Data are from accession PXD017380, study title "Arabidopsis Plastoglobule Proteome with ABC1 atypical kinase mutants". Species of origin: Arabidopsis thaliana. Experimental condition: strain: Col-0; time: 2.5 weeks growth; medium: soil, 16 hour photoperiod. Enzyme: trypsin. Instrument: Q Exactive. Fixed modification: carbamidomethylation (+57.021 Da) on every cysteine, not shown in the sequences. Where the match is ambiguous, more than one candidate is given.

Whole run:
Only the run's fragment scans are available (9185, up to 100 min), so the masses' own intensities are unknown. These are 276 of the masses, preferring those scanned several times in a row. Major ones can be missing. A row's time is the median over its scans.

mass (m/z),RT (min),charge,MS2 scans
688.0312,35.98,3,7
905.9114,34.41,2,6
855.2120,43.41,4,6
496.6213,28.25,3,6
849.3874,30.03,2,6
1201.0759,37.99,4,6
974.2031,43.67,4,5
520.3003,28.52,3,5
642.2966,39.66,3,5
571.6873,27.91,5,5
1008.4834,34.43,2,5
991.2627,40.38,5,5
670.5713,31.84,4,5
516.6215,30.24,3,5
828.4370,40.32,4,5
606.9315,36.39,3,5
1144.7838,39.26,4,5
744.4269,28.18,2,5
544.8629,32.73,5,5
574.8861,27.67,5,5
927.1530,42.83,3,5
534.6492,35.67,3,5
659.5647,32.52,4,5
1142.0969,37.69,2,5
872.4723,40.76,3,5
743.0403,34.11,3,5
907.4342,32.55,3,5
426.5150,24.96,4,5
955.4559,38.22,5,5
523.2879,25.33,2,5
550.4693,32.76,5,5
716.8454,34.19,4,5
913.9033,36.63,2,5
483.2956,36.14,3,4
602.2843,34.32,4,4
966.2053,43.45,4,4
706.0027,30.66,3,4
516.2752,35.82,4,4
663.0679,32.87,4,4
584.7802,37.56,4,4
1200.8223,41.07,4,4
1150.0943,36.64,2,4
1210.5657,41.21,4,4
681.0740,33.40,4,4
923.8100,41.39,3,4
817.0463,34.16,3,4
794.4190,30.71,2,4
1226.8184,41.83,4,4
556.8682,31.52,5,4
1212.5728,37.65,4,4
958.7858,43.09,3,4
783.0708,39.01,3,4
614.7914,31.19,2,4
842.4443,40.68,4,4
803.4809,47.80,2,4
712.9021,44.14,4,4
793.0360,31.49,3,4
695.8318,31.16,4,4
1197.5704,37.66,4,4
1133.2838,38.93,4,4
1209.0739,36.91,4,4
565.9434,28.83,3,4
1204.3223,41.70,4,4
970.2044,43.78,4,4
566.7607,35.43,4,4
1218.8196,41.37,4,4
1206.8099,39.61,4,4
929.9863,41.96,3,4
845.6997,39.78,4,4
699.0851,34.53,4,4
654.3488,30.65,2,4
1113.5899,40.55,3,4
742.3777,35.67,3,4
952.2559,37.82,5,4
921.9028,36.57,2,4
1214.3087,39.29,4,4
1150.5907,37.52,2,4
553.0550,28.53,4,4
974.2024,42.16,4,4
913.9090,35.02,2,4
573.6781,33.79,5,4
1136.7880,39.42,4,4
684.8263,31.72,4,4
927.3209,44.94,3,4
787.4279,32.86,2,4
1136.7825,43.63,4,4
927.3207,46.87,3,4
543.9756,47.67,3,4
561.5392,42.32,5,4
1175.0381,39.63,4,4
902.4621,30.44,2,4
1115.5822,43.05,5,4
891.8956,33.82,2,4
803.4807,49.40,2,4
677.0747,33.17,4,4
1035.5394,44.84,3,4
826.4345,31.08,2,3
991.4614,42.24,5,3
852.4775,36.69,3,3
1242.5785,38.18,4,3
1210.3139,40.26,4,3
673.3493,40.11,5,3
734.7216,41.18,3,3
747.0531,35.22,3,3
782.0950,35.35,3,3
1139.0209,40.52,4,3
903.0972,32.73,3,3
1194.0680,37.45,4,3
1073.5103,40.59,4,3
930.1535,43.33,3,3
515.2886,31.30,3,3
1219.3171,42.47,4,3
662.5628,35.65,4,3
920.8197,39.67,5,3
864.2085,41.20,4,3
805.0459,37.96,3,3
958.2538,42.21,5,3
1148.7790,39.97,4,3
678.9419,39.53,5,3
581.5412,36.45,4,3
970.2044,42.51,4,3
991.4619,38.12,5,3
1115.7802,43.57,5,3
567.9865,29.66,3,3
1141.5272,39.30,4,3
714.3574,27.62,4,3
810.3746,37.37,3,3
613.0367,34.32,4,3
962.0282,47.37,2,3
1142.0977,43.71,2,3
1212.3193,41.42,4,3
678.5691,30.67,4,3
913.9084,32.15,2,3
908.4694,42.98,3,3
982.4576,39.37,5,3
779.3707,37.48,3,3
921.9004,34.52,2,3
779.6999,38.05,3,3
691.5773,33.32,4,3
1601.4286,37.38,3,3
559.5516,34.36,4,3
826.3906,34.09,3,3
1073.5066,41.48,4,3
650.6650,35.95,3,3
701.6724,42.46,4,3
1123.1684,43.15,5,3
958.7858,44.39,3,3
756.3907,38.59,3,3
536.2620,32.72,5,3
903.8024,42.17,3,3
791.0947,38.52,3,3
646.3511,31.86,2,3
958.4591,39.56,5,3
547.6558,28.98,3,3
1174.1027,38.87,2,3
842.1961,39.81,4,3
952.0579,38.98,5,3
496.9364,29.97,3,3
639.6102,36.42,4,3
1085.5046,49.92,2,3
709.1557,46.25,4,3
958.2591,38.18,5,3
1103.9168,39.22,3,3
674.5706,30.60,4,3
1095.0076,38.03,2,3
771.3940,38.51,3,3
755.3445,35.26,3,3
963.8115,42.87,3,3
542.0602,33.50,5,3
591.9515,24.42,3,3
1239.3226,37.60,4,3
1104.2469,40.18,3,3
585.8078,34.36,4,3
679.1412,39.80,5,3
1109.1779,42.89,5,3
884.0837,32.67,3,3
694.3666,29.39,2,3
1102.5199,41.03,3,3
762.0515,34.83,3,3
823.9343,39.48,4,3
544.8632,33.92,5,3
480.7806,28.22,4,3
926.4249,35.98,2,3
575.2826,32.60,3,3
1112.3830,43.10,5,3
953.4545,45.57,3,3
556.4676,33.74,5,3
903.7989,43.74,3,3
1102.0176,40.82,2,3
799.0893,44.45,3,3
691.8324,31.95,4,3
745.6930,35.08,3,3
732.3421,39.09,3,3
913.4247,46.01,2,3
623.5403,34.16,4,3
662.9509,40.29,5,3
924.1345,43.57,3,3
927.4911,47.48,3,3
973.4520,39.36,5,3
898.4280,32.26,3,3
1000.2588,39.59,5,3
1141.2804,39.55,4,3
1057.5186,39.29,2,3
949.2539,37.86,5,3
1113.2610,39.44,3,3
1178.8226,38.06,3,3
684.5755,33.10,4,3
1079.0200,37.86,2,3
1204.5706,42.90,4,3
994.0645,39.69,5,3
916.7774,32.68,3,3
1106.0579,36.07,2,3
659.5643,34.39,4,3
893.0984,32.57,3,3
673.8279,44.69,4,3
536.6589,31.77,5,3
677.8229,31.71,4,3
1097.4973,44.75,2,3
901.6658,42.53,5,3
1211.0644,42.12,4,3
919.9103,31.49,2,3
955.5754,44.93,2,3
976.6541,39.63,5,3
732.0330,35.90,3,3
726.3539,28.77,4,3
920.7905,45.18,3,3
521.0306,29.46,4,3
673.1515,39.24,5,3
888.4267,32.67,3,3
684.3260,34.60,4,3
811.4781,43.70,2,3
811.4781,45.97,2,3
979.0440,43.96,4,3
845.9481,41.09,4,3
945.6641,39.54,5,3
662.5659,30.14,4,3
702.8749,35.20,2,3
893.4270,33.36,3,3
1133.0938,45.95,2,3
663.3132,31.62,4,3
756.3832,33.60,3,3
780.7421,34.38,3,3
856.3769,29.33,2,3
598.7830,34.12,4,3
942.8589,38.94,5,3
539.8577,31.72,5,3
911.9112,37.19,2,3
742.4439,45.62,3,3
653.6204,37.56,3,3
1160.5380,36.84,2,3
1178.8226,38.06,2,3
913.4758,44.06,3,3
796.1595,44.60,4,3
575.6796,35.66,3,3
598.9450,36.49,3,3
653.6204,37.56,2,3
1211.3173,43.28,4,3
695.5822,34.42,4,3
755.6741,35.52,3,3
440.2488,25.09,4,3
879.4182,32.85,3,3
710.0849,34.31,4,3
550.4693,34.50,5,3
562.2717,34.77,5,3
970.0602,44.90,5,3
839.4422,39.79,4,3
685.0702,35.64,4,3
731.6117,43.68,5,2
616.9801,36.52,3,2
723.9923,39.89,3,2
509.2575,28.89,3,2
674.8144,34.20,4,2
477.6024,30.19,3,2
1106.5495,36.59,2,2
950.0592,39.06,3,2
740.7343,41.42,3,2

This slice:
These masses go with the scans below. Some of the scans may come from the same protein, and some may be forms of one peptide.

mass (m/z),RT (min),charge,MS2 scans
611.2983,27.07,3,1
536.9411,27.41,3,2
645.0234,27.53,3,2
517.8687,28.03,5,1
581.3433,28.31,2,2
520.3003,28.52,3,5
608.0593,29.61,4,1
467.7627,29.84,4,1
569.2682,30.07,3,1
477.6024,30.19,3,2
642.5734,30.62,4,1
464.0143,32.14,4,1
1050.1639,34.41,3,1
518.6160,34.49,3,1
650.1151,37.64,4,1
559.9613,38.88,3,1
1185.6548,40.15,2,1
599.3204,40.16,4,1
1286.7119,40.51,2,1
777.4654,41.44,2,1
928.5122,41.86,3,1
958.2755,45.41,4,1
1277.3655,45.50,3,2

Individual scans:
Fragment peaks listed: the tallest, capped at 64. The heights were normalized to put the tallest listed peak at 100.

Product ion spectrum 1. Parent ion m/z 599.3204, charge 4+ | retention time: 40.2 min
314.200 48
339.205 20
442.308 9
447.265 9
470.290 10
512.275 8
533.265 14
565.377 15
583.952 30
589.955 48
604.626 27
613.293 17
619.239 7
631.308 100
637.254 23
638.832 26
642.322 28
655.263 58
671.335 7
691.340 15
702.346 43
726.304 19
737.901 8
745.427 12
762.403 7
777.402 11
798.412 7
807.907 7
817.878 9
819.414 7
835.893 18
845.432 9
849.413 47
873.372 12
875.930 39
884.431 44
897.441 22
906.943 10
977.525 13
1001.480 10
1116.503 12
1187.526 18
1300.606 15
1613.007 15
ID: GVSLLLPTDVVIADKFAPDANSK with an aluminium ion in place of three protons (+23.958 Da) (unlocalised) [0.40]
From: Phosphoglycerate kinase 2, chloroplastic (At1g56190, P50318) (or a close relative), if the peptide is right
Labelled peaks: 339.205 b4-H2O | 470.290 b5 | 512.275 int. PTDVV | 565.377 b6-H2O | 604.626 y17+++ | 637.254 y6-H2O | 642.322 y18+++ | 655.263 y6 | 691.340 y13-H2O++ | 726.304 y7 | 849.413 y16-NH3++ | 873.372 y8 | 897.441 y17-H2O++ | 1001.480 y9 | 1116.503 y10 | 1187.526 y11 | 1300.606 y12

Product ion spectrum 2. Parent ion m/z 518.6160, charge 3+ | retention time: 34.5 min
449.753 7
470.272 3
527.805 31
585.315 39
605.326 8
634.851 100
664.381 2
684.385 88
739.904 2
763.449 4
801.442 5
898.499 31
ID: GEVVDRPPVWLMR [0.99]
From: Uroporphyrinogen decarboxylase 2, chloroplastic (HEME2, O22886)
Labelled peaks: 449.753 y7++ | 470.272 int. VVDR | 527.805 y8++ | 585.315 y9++ | 605.326 y4 | 634.851 y10++ | 684.385 y11++ | 739.904 y12-H2O++ | 801.442 y6 | 898.499 y7

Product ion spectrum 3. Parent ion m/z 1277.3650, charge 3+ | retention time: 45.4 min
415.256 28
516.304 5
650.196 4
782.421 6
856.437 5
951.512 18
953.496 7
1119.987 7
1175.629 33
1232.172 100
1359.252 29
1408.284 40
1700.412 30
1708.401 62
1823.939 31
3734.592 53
ID: VGVAGVMSHISTGGGASLELLEGKVLPGVVALDEATPVTV [0.60]
From: Phosphoglycerate kinase 2, chloroplastic (At1g56190, P50318), if the peptide is right
Labelled peaks: 415.256 y4 | 516.304 y5 | 951.512 b10 | 1175.629 b25++ | 1232.172 b26++ | 1408.284 b30++ | 1823.939 b20

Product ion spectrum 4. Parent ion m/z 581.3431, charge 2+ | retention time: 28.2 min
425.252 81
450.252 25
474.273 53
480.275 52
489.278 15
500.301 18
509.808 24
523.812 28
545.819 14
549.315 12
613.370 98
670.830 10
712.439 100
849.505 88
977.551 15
ID: ALQHVLERVP [0.99]
From: AT3g23700/MYM9_3 (SRRP1, Q9LK47)
Labelled peaks: 425.252 y7++ | 450.252 b4 | 474.273 b8++ | 480.275 y8-H2O++ | 489.278 y8++ | 523.812 b9++ | 545.819 y9++ | 549.315 b5 | 613.370 y5 | 712.439 y6 | 849.505 y7 | 977.551 y8

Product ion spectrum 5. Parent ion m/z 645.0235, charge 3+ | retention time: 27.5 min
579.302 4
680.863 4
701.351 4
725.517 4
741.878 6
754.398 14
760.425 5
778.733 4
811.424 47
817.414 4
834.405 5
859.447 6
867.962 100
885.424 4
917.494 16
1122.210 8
ID: VVLNFSGRGDKDVQTVAK [0.90]
From: Tryptophan synthase beta chain 1, chloroplastic (TSB1, P14671)
Labelled peaks: 680.863 y13++ | 754.398 y14++ | 760.425 y7 | 811.424 y15++ | 859.447 y16-NH3++ | 867.962 y16++ | 917.494 y17++

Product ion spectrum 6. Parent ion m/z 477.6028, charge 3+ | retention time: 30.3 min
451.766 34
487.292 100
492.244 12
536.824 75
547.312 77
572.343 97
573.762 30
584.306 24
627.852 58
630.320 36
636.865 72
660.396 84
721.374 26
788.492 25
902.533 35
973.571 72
ID: GTEAVANKLAELSK [0.99]
From: Phosphoglycerate kinase 2, chloroplastic (At1g56190, P50318)
Labelled peaks: 487.292 y9++ | 536.824 y10++ | 547.312 y5 | 572.343 y11++ | 636.865 y12++ | 660.396 y6 | 788.492 y7 | 902.533 y8 | 973.571 y9

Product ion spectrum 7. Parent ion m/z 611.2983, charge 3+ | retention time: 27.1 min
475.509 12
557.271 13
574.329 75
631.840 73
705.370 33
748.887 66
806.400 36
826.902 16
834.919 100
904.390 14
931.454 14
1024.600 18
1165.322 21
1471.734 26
ID: YGDSFDGKTASLCVRR [0.90]
From: Ferredoxin--NADP reductase, root isozyme 1, chloroplastic (RFNR1, Q9M0V6)
Labelled peaks: 574.329 y10++ | 631.840 y11++ | 705.370 y12++ | 748.887 y13++ | 806.400 y14++ | 834.919 y15++

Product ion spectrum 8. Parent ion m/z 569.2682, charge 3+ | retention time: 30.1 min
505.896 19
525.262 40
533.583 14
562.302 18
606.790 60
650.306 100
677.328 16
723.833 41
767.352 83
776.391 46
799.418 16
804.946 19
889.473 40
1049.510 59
ID: ATSFSYCLVDRDSGK [0.99]
From: Protein ASPARTIC PROTEASE IN GUARD CELL 1 (ASPG1, Q9LS40)
Labelled peaks: 525.262 y9++ | 562.302 y5 | 606.790 y10++ | 650.306 y11++ | 677.328 y6 | 723.833 y12++ | 767.352 y13++ | 776.391 y7 | 889.473 y8 | 1049.510 y9

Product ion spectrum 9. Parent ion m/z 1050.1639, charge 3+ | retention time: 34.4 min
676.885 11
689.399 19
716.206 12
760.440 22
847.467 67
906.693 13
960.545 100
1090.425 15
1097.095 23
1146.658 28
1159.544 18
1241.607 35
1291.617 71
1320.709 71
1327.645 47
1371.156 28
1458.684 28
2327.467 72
ID: SFSSSATADTDRNSDQSASSSVLSASNSLLR [0.60]
From: AT3g23700/MYM9_3 (SRRP1, Q9LK47), if the peptide is right
Labelled peaks: 689.399 y6 | 760.440 y7 | 847.467 y8 | 960.545 y9 | 1146.658 y11 | 1291.617 y25++ | 1320.709 y13

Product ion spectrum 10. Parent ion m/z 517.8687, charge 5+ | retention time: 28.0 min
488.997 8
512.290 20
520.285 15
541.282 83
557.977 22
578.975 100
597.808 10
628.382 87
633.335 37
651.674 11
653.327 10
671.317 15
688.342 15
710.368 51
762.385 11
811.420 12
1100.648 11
ID: INAGANFYIVGRDPAGM[Oxidation]GHPVEKR [0.90]
From: ATP sulfurylase 1, chloroplastic (APS1, Q9LIK9) (or a close relative)
Labelled peaks: 541.282 b6 | 578.975 y16+++ | 597.808 y11++ | 628.382 y5 | 633.335 y17+++ | 653.327 b19+++ | 671.317 b7-NH3 | 688.342 b7 | 811.420 y15++

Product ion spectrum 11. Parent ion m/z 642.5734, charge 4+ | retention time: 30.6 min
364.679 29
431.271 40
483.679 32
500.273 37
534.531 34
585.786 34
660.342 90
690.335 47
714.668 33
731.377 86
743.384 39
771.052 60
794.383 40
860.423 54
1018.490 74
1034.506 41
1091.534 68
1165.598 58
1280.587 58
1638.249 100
ID: GTVEITIEKADGSTFSAEAGGDQRK [0.90]
From: Peptidyl-prolyl cis-trans isomerase CYP37, chloroplastic (CYP37, P82869)
Labelled peaks: 431.271 y3 | 500.273 b5 | 660.342 y6 | 731.377 y7 | 860.423 y8 | 1018.490 y10 | 1034.506 y20++

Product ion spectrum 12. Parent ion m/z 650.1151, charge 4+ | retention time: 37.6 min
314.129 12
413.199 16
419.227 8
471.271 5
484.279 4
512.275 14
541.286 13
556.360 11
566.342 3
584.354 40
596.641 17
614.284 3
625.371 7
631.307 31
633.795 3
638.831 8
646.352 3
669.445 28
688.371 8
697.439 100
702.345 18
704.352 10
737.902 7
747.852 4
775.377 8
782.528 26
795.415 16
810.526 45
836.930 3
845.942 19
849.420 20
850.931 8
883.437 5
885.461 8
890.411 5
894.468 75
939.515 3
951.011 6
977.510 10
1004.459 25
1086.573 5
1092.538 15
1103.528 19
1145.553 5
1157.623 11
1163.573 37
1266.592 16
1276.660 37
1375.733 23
ID: ARGVSLLLPTDVVIADKFAPDANSK [0.99]
From: Phosphoglycerate kinase 2, chloroplastic (At1g56190, P50318)
Labelled peaks: 419.227 y4 | 471.271 b5 | 512.275 int. PTDVV | 556.360 a6 | 566.342 b6-H2O | 584.354 b6 | 596.641 y17+++ | 614.284 y6-NH3 | 631.307 y6 | 638.831 y12++ | 669.445 a7 | 688.371 y13++ | 697.439 b7 | 702.345 y7 | 737.902 y14++ | 782.528 a8 | 795.415 y15++ | 810.526 b8 | 836.930 y16-H2O++ | 845.942 y16++ | 849.420 y8 | 885.461 y17-H2O++ | 894.468 y17++ | 951.011 y18++ | 977.510 y9 | 1092.538 y10 | 1163.573 y11 | 1276.660 y12 | 1375.733 y13

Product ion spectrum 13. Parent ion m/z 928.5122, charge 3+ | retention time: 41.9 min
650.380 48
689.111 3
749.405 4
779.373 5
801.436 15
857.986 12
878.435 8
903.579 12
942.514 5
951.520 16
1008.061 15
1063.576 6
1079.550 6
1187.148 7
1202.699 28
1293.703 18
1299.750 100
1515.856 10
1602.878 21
ID: VVSQDLQLWLSNTPPSDGKFVLLAR [0.60]
From: AT3g23700/MYM9_3 (SRRP1, Q9LK47), if the peptide is right
Labelled peaks: 650.380 y12++ | 749.405 y14-NH3++ | 801.436 y15++ | 857.986 y16++ | 903.579 y8 | 942.514 y17-NH3++ | 1202.699 y11 | 1299.750 y12

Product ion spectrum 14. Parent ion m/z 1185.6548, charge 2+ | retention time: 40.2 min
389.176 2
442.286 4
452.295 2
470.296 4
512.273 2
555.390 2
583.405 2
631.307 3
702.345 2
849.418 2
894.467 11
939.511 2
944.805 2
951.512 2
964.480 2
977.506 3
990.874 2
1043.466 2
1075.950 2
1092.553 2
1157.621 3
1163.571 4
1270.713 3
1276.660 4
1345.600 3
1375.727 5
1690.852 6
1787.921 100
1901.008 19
Compared with scan 12, this peptide measures about 227.14 Da lighter. Recurring here: that scan's y6, y7, y8, y9, y11, y12, y13 and y17++. Moved by the same mass: that scan's b7 to 470.296 (b5 here).
ID: GVSLLLPTDVVIADKFAPDANSK [0.99]
From: Phosphoglycerate kinase 2, chloroplastic (At1g56190, P50318) (or a close relative)
Labelled peaks: 452.295 b5-H2O | 470.296 b5 | 512.273 int. PTDVV | 631.307 y6 | 702.345 y7 | 849.418 y8 | 894.467 y17++ | 977.506 y9 | 1163.571 y11 | 1276.660 y12 | 1375.727 y13 | 1690.852 y16 | 1787.921 y17 | 1901.008 y18

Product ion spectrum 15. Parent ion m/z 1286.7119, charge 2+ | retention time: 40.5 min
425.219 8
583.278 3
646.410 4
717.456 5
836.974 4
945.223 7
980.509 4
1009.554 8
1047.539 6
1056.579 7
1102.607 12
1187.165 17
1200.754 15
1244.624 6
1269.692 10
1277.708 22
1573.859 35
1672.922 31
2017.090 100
ID: AQGLSVGSSLVEEDKLELATTLLAK [0.90]
From: Phosphoglycerate kinase 2, chloroplastic (At1g56190, P50318)
Labelled peaks: 646.410 y6 | 717.456 y7 | 836.974 y15++ | 1187.165 y23++ | 1200.754 y11 | 1277.708 precursor-H2O++ | 1573.859 y14 | 1672.922 y15 | 2017.090 y19

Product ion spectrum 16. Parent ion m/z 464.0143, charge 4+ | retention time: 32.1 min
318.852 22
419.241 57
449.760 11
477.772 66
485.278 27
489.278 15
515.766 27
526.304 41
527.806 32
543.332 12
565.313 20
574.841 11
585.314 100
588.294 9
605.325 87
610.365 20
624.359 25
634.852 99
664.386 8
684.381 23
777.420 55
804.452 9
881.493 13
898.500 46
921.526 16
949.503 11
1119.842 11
ID: AVKGEVVDRPPVWLMR with an M+1 precursor [0.99]
From: Uroporphyrinogen decarboxylase 2, chloroplastic (HEME2, O22886)
Labelled peaks: 318.852 b9+++ | 419.241 y3 | 449.760 y7++ | 477.772 b9++ | 485.278 b5 | 526.304 b10++ | 527.806 y8++ | 585.314 y9++ | 588.294 y4-NH3 | 605.325 y4 | 624.359 b12++ | 634.852 y10++ | 684.381 y11++ | 777.420 y13++ | 898.500 y7

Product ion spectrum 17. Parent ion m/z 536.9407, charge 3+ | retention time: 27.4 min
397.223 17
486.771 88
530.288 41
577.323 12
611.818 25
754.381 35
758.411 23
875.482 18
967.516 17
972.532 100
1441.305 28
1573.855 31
ID: TGDIYSPGNKLVGCK [0.90]
From: 3-isopropylmalate dehydrogenase 3, chloroplastic (IMDH3, Q9SA14) (or a close relative)
Labelled peaks: 397.223 int. PGNK | 486.771 y9++ | 530.288 y10++ | 611.818 y11++ | 754.381 y14++ | 875.482 y8 | 972.532 y9

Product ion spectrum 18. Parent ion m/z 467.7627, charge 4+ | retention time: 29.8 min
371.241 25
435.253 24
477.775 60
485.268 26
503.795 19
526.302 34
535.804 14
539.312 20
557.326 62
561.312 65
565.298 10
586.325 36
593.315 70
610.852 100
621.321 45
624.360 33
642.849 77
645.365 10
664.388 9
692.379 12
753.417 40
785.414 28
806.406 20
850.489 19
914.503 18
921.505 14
ID: AVKGEVVDRPPVWLM[Oxidation]R [0.99]
From: Uroporphyrinogen decarboxylase 2, chloroplastic (HEME2, O22886)
Labelled peaks: 371.241 y3-CH4SO | 477.775 b9++ | 485.268 b5 | 526.302 b10++ | 535.804 y8++ | 561.312 y9-CH4SO++ | 565.298 b15+++ | 593.315 y9++ | 610.852 y10-CH4SO++ | 621.321 y4 | 624.360 b12++ | 642.849 y10++ | 692.379 y11++ | 753.417 y13-CH4SO++ | 785.414 y13++ | 914.503 y7

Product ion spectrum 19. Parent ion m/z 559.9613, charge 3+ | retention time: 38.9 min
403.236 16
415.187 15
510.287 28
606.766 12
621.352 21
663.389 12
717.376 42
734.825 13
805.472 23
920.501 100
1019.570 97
ID: MIEDAVVDALNKGFR [0.90]
From: 3-isopropylmalate dehydrogenase 3, chloroplastic (IMDH3, Q9SA14)
Labelled peaks: 403.236 y7++ | 415.187 int. EDAV | 510.287 y9++ | 621.352 y5 | 717.376 y13++ | 805.472 y7 | 920.501 y8 | 1019.570 y9

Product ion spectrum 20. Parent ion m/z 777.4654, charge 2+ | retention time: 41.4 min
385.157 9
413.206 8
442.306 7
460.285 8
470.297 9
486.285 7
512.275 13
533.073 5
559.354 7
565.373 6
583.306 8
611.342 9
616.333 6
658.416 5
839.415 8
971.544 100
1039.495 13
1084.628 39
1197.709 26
ID: none found

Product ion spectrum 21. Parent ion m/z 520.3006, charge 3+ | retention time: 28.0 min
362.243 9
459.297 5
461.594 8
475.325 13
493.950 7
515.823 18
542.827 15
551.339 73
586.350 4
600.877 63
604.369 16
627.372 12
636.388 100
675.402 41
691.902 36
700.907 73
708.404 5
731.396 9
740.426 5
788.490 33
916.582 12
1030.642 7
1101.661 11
Compared with scan 6, this peptide measures about 128.09 Da heavier. Shifted by that mass: scan 6's y5 to 675.402 (y6 here), y6 to 788.490 (y7 here), y7 to 916.582 (y8 here), y8 to 1030.642 (y9 here), y9 to 1101.661 (y10 here).
ID: GTEAVANKLAELSKK [0.99]
From: Phosphoglycerate kinase 2, chloroplastic (At1g56190, P50318)
Labelled peaks: 362.243 y3 | 475.325 y4 | 515.823 y9++ | 542.827 y10-NH3++ | 551.339 y10++ | 586.350 y5-H2O | 600.877 y11++ | 604.369 y5 | 627.372 y12-H2O++ | 636.388 y12++ | 675.402 y6 | 691.902 y13-H2O++ | 700.907 y13++ | 788.490 y7 | 916.582 y8 | 1030.642 y9 | 1101.661 y10

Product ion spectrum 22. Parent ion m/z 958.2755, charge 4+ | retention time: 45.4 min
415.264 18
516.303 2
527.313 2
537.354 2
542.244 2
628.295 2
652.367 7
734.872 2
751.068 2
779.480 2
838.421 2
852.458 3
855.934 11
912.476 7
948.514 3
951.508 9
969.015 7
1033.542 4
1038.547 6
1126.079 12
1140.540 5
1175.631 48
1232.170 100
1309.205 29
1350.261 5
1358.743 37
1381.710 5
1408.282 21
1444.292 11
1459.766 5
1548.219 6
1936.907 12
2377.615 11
ID: VGVAGVMSHISTGGGASLELLEGKVLPGVVALDEATPVTV [0.90]
From: Phosphoglycerate kinase 2, chloroplastic (At1g56190, P50318)
Labelled peaks: 516.303 y5 | 734.872 b17++ | 751.068 b24+++ | 838.421 b9 | 855.934 b19++ | 912.476 b20++ | 951.508 b10 | 969.015 b21++ | 1033.542 b22++ | 1038.547 b11 | 1126.079 b24++ | 1175.631 b25++ | 1232.170 b26++ | 1309.205 b28++ | 1358.743 b29++ | 1381.710 b16 | 1408.282 b30++

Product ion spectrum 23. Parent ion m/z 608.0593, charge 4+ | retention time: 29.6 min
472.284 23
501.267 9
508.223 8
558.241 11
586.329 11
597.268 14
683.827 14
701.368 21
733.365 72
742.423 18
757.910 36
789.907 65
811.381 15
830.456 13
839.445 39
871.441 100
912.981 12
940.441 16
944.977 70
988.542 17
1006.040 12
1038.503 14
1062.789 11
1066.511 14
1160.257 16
ID: INAGANFYIVGRDPAGM[Oxidation]GHPVEK [0.90]
From: ATP sulfurylase 1, chloroplastic (APS1, Q9LIK9) (or a close relative)
Labelled peaks: 472.284 y4 | 683.827 y13++ | 701.368 y14-CH4SO++ | 733.365 y14++ | 757.910 y15-CH4SO++ | 789.907 y15++ | 839.445 y16-CH4SO++ | 871.441 y16++ | 912.981 y17-CH4SO++ | 944.977 y17++ | 1038.503 y10

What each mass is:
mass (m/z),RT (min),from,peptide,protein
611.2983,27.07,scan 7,YGDSFDGKTASLCVRR,RFNR1
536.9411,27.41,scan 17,TGDIYSPGNKLVGCK,IMDH3 (or a close relative)
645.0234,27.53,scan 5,VVLNFSGRGDKDVQTVAK,TSB1
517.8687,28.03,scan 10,INAGANFYIVGRDPAGM[Oxidation]GHPVEKR,APS1 (or a close relative)
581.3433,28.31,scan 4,ALQHVLERVP,SRRP1
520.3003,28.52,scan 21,GTEAVANKLAELSKK,At1g56190
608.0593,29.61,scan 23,INAGANFYIVGRDPAGM[Oxidation]GHPVEK,APS1 (or a close relative)
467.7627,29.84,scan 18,AVKGEVVDRPPVWLM[Oxidation]R,HEME2
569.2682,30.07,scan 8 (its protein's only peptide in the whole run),ATSFSYCLVDRDSGK,ASPG1 (rests on one peptide)
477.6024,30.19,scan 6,GTEAVANKLAELSK,At1g56190
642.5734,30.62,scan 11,GTVEITIEKADGSTFSAEAGGDQRK,CYP37
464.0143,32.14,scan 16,AVKGEVVDRPPVWLMR with an M+1 precursor,HEME2
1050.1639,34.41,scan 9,SFSSSATADTDRNSDQSASSSVLSASNSLLR (uncertain),"SRRP1, if the peptide is right"
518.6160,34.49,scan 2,GEVVDRPPVWLMR,HEME2
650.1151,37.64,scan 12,ARGVSLLLPTDVVIADKFAPDANSK,At1g56190
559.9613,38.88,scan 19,MIEDAVVDALNKGFR,IMDH3
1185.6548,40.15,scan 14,GVSLLLPTDVVIADKFAPDANSK,At1g56190 (or a close relative)
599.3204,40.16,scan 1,GVSLLLPTDVVIADKFAPDANSK with an aluminium ion in place of three protons (+23.958 Da) (unlocalised) (only a guess),"At1g56190 (or a close relative), if the peptide is right"
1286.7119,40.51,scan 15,AQGLSVGSSLVEEDKLELATTLLAK,At1g56190
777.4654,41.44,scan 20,unassigned,-
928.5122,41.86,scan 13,VVSQDLQLWLSNTPPSDGKFVLLAR (uncertain),"SRRP1, if the peptide is right"
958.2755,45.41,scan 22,VGVAGVMSHISTGGGASLELLEGKVLPGVVALDEATPVTV,At1g56190
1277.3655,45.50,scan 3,VGVAGVMSHISTGGGASLELLEGKVLPGVVALDEATPVTV (uncertain),"At1g56190, if the peptide is right"

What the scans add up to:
- Scans 2, 16 and 18: 2 peptides of Uroporphyrinogen decarboxylase 2, chloroplastic (HEME2, O22886). These scans cover residues 59-74 of its 394 residues.
- Scans 6, 12, 14, 15, 21 and 22: 6 peptides of Phosphoglycerate kinase 2, chloroplastic (At1g56190, P50318). These scans cover residues 305-329, 332-356, 407-421 and 439-478 of its 478 residues. 1 of the peptides could also come from a close relative. Scans 1 and 3 may belong here too.
- Scans 10 and 23: 2 peptides of ATP sulfurylase 1, chloroplastic (APS1, Q9LIK9). These scans cover residues 339-362 of its 463 residues. Each could also come from a close relative.
- Scans 17 and 19: 2 peptides of 3-isopropylmalate dehydrogenase 3, chloroplastic (IMDH3, Q9SA14). These scans cover residues 359-388 of its 404 residues. 1 of the peptides could also come from a close relative.